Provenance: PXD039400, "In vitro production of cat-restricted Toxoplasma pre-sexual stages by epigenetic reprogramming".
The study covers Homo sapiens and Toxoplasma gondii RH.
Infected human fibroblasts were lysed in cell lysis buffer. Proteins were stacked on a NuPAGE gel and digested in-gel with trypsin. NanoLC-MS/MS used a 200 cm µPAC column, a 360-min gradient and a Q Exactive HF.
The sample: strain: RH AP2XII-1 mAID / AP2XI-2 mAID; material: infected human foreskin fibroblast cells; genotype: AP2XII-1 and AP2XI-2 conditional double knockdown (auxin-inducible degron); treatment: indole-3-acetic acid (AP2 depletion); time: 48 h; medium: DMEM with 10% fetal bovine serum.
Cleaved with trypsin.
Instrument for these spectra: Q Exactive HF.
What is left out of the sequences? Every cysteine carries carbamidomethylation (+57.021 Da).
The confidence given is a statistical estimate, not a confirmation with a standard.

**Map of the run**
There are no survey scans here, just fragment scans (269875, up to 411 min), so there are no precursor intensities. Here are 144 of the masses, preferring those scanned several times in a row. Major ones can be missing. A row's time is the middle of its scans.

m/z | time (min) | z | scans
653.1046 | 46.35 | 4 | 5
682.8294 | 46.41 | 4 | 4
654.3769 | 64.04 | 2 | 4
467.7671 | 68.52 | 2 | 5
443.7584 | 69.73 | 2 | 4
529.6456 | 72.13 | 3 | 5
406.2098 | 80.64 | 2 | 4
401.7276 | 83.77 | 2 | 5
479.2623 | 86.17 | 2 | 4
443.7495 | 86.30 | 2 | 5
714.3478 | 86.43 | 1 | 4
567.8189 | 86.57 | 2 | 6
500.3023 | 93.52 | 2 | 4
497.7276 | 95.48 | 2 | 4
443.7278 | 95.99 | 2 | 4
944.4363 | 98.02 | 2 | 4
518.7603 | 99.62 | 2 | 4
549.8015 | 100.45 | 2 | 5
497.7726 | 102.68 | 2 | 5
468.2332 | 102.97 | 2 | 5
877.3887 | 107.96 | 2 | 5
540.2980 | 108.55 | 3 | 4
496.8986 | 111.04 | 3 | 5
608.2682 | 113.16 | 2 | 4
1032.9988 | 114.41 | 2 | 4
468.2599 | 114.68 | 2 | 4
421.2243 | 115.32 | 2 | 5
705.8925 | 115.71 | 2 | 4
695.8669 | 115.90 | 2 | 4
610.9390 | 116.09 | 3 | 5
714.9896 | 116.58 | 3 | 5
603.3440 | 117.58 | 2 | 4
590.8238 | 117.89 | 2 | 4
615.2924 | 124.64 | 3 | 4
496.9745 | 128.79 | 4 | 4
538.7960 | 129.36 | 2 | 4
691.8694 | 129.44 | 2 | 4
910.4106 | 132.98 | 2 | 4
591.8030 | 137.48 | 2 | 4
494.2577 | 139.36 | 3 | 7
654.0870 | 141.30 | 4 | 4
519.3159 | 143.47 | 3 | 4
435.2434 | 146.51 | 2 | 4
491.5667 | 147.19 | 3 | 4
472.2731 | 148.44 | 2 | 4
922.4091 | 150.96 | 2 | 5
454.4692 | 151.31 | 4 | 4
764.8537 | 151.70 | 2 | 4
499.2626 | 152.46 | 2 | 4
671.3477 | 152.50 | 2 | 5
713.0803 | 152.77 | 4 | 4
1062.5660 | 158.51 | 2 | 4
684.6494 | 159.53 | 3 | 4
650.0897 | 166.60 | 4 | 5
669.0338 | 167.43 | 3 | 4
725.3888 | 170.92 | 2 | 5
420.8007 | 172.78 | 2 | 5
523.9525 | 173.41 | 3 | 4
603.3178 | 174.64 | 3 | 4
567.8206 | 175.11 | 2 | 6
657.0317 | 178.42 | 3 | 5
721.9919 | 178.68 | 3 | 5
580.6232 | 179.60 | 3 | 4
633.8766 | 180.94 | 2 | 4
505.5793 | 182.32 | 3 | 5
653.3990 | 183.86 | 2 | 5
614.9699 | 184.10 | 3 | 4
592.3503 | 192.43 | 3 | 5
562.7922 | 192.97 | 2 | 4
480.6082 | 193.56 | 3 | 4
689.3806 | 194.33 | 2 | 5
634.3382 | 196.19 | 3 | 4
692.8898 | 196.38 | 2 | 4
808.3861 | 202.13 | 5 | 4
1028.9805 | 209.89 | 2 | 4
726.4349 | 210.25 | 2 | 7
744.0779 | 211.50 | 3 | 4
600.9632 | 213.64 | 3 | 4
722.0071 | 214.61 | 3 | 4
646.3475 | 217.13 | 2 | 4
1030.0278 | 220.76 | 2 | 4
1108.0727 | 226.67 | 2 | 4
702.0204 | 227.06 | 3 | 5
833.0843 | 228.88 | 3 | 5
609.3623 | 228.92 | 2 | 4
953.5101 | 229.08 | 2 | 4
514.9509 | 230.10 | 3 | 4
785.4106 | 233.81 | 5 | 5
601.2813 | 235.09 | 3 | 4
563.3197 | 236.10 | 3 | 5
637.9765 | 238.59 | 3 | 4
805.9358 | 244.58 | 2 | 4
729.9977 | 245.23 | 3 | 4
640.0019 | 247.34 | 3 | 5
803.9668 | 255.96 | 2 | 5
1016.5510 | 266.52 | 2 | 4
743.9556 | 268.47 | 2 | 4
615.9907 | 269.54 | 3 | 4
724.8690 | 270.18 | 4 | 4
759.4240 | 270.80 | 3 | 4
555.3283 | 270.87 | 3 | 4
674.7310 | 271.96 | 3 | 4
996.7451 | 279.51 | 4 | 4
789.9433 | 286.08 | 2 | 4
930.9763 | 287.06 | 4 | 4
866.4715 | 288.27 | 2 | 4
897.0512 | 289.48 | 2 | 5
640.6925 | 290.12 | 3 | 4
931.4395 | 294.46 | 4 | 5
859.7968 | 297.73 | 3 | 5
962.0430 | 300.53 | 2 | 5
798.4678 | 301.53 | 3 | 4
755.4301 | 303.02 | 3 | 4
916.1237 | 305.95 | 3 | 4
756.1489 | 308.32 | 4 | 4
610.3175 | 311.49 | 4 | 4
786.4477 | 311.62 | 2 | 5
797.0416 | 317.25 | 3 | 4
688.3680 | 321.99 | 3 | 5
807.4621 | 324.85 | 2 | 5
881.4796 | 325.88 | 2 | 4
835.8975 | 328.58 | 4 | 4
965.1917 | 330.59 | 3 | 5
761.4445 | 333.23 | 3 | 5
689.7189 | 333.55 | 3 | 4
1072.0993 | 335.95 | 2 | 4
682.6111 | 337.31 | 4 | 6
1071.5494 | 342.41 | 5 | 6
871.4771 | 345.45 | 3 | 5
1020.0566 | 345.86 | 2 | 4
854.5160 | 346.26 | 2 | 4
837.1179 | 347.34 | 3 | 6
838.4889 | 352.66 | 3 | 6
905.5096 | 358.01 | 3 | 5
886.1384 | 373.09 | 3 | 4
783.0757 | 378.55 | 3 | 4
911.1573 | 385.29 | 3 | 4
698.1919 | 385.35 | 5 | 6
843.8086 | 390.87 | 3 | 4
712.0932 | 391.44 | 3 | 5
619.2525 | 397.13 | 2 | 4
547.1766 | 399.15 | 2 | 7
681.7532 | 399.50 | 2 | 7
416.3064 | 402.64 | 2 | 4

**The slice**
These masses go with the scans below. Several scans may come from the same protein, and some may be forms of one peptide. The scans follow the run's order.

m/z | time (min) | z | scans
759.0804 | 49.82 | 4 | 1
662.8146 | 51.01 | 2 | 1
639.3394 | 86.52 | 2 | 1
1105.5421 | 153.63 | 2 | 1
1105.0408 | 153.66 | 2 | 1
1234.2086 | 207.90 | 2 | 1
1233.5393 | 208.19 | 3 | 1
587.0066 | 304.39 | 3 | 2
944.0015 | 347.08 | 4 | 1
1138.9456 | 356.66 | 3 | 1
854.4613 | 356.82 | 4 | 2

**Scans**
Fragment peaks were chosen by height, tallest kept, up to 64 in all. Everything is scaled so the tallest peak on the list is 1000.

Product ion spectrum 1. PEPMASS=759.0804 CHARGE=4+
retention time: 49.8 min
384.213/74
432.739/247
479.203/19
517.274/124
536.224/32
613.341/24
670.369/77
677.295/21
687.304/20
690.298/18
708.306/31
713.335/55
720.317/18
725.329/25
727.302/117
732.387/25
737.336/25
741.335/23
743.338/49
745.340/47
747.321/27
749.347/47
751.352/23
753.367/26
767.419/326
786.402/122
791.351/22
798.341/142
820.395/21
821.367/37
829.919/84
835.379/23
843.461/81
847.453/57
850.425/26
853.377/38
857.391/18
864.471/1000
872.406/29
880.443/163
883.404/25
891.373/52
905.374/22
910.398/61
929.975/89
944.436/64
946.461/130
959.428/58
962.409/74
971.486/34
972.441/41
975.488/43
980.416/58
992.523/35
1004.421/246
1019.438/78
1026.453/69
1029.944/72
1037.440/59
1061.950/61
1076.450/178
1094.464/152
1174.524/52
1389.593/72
Best candidate: NRDPEDALDGSCDVHM[Oxidation]EEGSASKPTGSR
P(correct): 0.90
Alternatives: -
Ions assigned: 1004.42 y19++, 798.34 b7, 517.27 y5, 786.40 y8-NH3, 727.30 b6, 1029.94 y20-CH4SO++, 1026.45 b9, 1061.95 y20++, 745.34 y14++, 708.31 y20+++

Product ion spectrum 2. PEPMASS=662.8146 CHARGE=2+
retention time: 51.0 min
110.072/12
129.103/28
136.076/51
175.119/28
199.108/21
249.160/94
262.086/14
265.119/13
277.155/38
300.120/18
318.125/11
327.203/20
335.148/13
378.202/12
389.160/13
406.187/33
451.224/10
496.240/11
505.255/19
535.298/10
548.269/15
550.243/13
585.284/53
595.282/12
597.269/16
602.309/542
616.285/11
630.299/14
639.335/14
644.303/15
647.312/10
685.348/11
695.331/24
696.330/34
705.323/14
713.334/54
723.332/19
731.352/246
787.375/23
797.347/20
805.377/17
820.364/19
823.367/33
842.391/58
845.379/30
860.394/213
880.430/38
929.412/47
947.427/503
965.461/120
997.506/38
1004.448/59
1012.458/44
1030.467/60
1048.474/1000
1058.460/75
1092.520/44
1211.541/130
Best candidate: LYTSEEPVACR
P(correct): 0.99
Alternatives: -
Ions assigned: 1048.47 y9, 602.31 y5, 947.43 y8, 731.35 y6, 860.39 y7, 1211.54 y10, 249.16 a2, 1030.47 y9-H2O, 842.39 y7-H2O, 713.33 y6-H2O, 585.28 y5-NH3, 136.08 imm Y, 929.41 y8-H2O, 277.16 b2, 406.19 y3, 175.12 y1, 505.26 y4, 597.27 y10-H2O++, 265.12 int. YT, 335.15 y2, 389.16 y3-NH3, 378.20 b3, 318.13 y2-NH3

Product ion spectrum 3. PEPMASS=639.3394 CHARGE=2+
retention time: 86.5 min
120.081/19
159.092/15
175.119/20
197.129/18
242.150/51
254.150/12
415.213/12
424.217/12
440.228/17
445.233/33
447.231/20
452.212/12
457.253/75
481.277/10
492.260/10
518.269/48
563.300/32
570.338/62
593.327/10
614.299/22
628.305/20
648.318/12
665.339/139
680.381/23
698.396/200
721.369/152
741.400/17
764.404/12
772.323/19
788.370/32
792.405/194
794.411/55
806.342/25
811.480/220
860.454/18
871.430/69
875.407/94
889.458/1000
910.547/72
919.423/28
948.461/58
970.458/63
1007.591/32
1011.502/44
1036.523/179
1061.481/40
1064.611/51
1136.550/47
Best candidate: AAVFPAGTAVMSR
P(correct): 0.99
Alternatives: -
Ions assigned: 889.46 y9, 792.41 y8, 1036.52 y10, 721.37 y7, 242.15 b3, 445.23 y9++, 563.30 y5, 175.12 y1, 120.08 imm F, 492.26 y4
Apparently also in the isolation window: ICSSFEEWSSSAQMHK/3 at m/z 638.61, with 415.21 y3, 788.37 y7, 875.41 y8, 1061.48 y9

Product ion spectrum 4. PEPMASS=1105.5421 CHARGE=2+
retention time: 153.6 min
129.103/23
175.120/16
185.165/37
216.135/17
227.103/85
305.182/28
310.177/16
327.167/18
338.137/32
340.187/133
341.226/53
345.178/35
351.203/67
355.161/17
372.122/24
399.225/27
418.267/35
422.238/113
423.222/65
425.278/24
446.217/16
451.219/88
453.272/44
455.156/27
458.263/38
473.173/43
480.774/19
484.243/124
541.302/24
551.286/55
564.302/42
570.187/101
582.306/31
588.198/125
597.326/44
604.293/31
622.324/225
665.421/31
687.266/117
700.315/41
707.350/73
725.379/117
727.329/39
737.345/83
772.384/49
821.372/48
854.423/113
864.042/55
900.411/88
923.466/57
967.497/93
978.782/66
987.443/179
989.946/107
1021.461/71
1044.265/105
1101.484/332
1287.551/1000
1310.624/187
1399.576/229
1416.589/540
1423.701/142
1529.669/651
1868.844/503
Best candidate: LVQPEILEGENSYDAEAFGK with an M+1 precursor
P(correct): 0.99
Alternatives: -
Ions assigned: 1287.55 y12, 1529.67 y14, 1416.59 y13, 1868.84 y17, 1101.48 y10, 1399.58 y13-NH3, 622.32 y6, 987.44 y9, 340.19 int. PEI, 422.24 y4, 989.95 y18-H2O++, 900.41 y8, 227.10 int. PE, 737.35 y7, 351.20 y3, 551.29 y5, 453.27 int. PEIL, 185.17 a2, 129.10 y1-H2O, 355.16 int. QPE

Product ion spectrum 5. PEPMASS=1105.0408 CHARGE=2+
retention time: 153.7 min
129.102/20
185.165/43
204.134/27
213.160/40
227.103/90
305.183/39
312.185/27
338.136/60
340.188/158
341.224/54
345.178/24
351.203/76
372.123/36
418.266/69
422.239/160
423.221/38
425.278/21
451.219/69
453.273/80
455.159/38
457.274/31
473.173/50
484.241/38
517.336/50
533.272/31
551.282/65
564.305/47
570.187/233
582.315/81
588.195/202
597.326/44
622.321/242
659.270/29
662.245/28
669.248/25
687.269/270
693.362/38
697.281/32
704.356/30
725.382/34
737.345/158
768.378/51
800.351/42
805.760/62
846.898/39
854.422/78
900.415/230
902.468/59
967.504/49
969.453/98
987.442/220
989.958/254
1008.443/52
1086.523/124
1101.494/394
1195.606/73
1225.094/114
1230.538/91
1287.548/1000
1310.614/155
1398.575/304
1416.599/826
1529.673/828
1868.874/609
Best candidate: LVQPEILEGENSYDAEAFGK
P(correct): 0.99
Alternatives: -
Ions assigned: 1287.55 y12, 1529.67 y14, 1416.60 y13, 1868.87 y17, 1101.49 y10, 1398.58 y13-H2O, 989.96 y18-H2O++, 622.32 y6, 900.42 y8, 987.44 y9, 422.24 y4, 340.19 int. PEI, 737.35 y7, 1230.54 y11, 227.10 int. PE, 582.32 int. PEILE, 453.27 int. PEIL, 351.20 y3, 551.28 y5, 341.22 b3, 185.17 a2, 213.16 b2, 533.27 y5-H2O, 204.13 y2, 129.10 y1-H2O

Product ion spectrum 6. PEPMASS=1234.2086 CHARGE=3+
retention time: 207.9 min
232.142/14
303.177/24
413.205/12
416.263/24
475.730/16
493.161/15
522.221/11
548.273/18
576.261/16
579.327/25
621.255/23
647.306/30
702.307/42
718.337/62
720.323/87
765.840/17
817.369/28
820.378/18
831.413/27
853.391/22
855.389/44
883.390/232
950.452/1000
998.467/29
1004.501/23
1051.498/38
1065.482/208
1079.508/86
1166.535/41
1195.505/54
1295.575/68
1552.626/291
Best candidate: FDDDKVYPVSEYAAIGDNFGGDEEDPCNYLAGR with an M+2 precursor
P(correct): 0.85
Alternatives: -
Ions assigned: 950.45 y8, 1552.63 y14, 883.39 b7, 1065.48 y9, 720.32 b6, 1079.51 b9, 1295.58 b11, 855.39 a7, 702.31 b6-H2O, 1166.54 b10, 647.31 int. PVSEYA, 579.33 y5, 303.18 y3, 416.26 y4, 621.26 b5, 853.39 y7, 475.73 y8++, 493.16 b4, 232.14 y2, 413.21 int. PVSE

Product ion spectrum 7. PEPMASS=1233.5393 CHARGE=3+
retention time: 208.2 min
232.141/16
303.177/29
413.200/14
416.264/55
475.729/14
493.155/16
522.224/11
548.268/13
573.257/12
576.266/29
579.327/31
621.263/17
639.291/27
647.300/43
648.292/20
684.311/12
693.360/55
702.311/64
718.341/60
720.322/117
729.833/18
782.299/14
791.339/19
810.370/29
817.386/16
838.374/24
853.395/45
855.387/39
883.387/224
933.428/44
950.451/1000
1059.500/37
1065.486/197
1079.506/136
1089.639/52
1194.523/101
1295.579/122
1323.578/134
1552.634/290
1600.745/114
Best candidate: FDDDKVYPVSEYAAIGDNFGGDEEDPCNYLAGR
P(correct): 0.99
Alternatives: -
Ions assigned: 950.45 y8, 1552.63 y14, 883.39 b7, 1065.49 y9, 1079.51 b9, 1323.58 y11, 1295.58 b11, 720.32 b6, 1600.75 b14, 1194.52 y10, 702.31 b6-H2O, 693.36 y6, 416.26 y4, 853.40 y7, 933.43 y8-NH3, 647.30 int. PVSEYA, 855.39 a7, 579.33 y5, 303.18 y3, 576.27 int. PVSEY, 639.29 b11-H2O++, 648.29 b11++, 729.83 b12++, 621.26 b5, 493.16 b4, 232.14 y2, 475.73 y8++

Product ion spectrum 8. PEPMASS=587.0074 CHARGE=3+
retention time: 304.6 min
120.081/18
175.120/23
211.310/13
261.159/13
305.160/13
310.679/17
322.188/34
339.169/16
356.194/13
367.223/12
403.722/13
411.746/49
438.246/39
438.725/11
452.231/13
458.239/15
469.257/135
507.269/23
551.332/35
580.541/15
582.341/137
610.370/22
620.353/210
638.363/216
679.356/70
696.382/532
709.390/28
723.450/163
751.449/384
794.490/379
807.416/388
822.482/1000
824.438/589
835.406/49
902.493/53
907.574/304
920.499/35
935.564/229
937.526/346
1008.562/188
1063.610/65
Best candidate: RPPSISLALQNLFFR
P(correct): 0.99
Alternatives: -
Ions assigned: 822.48 b8, 824.44 y6, 696.38 y5, 807.42 y6-NH3, 751.45 b7, 794.49 a8, 937.53 y7, 907.57 a9, 935.56 b9, 638.36 b6, 620.35 b6-H2O, 1008.56 y8, 723.45 a7, 582.34 y4, 469.26 y3, 679.36 y5-NH3, 411.75 b8++, 438.25 b4, 551.33 b5, 920.50 y7-NH3, 322.19 y2, 175.12 y1, 610.37 a6, 120.08 imm F, 310.68 b6-H2O++, 356.19 int. LQN, 452.23 y3-NH3, 261.16 int. LF, 305.16 y2-NH3, 367.22 b7-H2O++

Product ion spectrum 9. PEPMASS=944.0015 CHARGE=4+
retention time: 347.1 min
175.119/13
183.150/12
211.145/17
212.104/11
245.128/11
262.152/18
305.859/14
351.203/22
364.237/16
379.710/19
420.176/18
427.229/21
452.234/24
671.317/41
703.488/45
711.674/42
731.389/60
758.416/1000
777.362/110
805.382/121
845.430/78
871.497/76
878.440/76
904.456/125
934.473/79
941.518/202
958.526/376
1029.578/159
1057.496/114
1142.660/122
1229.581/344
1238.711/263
Best candidate: SDREKDDELGPVIAGPPAGASSPLASLLASLPASASLGR
P(correct): 0.60
Alternatives: -
Ions assigned: 758.42 y8, 958.53 y10, 1238.71 y13-NH3, 941.52 y10-NH3, 1029.58 y11, 1142.66 y12, 871.50 y9, 671.32 b12++, 379.71 y8++, 211.15 int. PL, 175.12 y1, 183.15 int. PL-CO

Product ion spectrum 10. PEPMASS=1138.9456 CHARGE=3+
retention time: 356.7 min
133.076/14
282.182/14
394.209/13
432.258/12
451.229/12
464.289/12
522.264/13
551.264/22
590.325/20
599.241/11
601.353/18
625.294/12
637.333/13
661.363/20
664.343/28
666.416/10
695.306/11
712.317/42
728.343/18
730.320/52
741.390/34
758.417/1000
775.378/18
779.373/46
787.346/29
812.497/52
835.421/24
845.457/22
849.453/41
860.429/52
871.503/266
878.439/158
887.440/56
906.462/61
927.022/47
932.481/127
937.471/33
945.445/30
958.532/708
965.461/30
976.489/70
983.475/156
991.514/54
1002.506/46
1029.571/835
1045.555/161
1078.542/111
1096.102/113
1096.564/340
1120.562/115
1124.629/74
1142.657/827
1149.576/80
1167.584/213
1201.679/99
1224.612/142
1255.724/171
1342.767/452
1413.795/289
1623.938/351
Best candidate: EKDDELGPVIAGPPAGASSPLASLLASLPASASLGR
P(correct): 0.99
Alternatives: -
Ions assigned: 758.42 y8, 1029.57 y11, 1142.66 y12, 958.53 y10, 1342.77 y14, 1623.94 y17, 1096.56 b10, 1413.80 y15, 871.50 y9, 1167.58 b11, 1255.72 y13, 983.48 b9, 1224.61 b12, 1096.10 y24++, 1078.54 b10-H2O, 1149.58 b11-H2O, 1124.63 y25++, 887.44 b19-H2O++, 730.32 b6, 712.32 b6-H2O, 741.39 y8-NH3, 965.46 b9-H2O, 787.35 b7, 590.33 y6, 661.36 y7, 282.18 int. PLA, 394.21 int. PPAGA, 432.26 y4, 599.24 b5-H2O

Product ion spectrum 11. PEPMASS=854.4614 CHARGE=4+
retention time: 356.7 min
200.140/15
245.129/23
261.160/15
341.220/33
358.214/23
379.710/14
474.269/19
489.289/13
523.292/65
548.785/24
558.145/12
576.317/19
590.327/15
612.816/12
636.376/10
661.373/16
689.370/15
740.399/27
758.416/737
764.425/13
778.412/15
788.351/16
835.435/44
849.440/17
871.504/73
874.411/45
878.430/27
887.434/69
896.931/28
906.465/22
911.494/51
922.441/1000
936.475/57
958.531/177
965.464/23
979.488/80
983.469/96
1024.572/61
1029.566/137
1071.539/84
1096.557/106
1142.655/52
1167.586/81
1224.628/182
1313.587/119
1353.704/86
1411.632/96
The same neutral mass as scan 10, in a different charge state and at about the same time. Shared peaks include that scan's b12, y6, y7, y8, y9, y10, y11 and y12.
Best candidate: EKDDELGPVIAGPPAGASSPLASLLASLPASASLGR
P(correct): 0.90
Alternatives: -
Ions assigned: 758.42 y8, 1224.63 b12, 958.53 y10, 1029.57 y11, 1096.56 b10, 983.47 b9, 1071.54 b23-H2O++, 1167.59 b11, 871.50 y9, 887.43 b19-H2O++, 1142.66 y12, 341.22 int. VIAG, 740.40 y8-H2O, 548.79 b10++, 965.46 b9-H2O, 661.37 y7, 590.33 y6, 379.71 y8++, 612.82 b12++

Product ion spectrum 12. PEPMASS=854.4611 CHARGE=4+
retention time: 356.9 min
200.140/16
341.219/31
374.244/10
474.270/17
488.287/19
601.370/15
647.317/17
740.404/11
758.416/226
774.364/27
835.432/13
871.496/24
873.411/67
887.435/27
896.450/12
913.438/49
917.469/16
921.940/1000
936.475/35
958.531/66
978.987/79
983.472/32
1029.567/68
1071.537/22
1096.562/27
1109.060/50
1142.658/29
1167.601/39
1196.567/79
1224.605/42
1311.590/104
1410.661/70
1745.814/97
The same neutral mass as scan 10, at another charge and at about the same time. The peaks in common include scan 10's b10, b11, b12, y8, y9, y10, y11 and y12.
Best candidate: EKDDELGPVIAGPPAGASSPLASLLASLPASASLGR
P(correct): 0.90
Alternatives: -
Ions assigned: 758.42 y8, 1029.57 y11, 958.53 y10, 1224.61 b12, 1167.60 b11, 983.47 b9, 341.22 int. VIAG, 1142.66 y12, 1096.56 b10, 887.44 b19-H2O++, 871.50 y9, 1071.54 b23-H2O++, 896.45 b19++, 740.40 y8-H2O

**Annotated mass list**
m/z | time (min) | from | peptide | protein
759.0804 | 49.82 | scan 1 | NRDPEDALDGSCDVHM[Oxidation]EEGSASKPTGSR | Ubiquitin carboxyl-terminal hydrolase family 2 protein (A0A7J6KAF6)
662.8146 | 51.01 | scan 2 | LYTSEEPVACR | Ubiquitin carboxyl-terminal hydrolase family 2 protein (A0A7J6KAF6)
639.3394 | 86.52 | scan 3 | AAVFPAGTAVMSR | Ubiquitin carboxyl-terminal hydrolase family 2 protein (A0A7J6KAF6)
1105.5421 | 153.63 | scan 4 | LVQPEILEGENSYDAEAFGK with an M+1 precursor | Ubiquitin carboxyl-terminal hydrolase family 2 protein (A0A7J6KAF6)
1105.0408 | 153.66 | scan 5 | LVQPEILEGENSYDAEAFGK | Ubiquitin carboxyl-terminal hydrolase family 2 protein (A0A7J6KAF6)
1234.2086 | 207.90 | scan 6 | FDDDKVYPVSEYAAIGDNFGGDEEDPCNYLAGR with an M+2 precursor | Ubiquitin carboxyl-terminal hydrolase family 2 protein (A0A7J6KAF6)
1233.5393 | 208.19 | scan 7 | FDDDKVYPVSEYAAIGDNFGGDEEDPCNYLAGR | Ubiquitin carboxyl-terminal hydrolase family 2 protein (A0A7J6KAF6)
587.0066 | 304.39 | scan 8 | RPPSISLALQNLFFR | Ubiquitin carboxyl-terminal hydrolase family 2 protein (A0A7J6KAF6)
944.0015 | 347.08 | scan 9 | SDREKDDELGPVIAGPPAGASSPLASLLASLPASASLGR (uncertain) | Ubiquitin carboxyl-terminal hydrolase family 2 protein (A0A7J6KAF6), if the peptide is right
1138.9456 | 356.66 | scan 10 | EKDDELGPVIAGPPAGASSPLASLLASLPASASLGR | Ubiquitin carboxyl-terminal hydrolase family 2 protein (A0A7J6KAF6)
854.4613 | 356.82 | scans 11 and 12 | EKDDELGPVIAGPPAGASSPLASLLASLPASASLGR | Ubiquitin carboxyl-terminal hydrolase family 2 protein (A0A7J6KAF6)

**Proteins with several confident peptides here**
- Scans 1, 2, 3, 4, 5, 6, 7, 8, 10, 11 and 12: 7 peptides of Ubiquitin carboxyl-terminal hydrolase family 2 protein (TGRH88_014170, A0A7J6KAF6, Toxoplasma gondii). These scans cover residues 424-436, 478-513, 602-629, 688-713, 803-822 and 911-943 of its 2291 residues. Scan 9 may belong here too.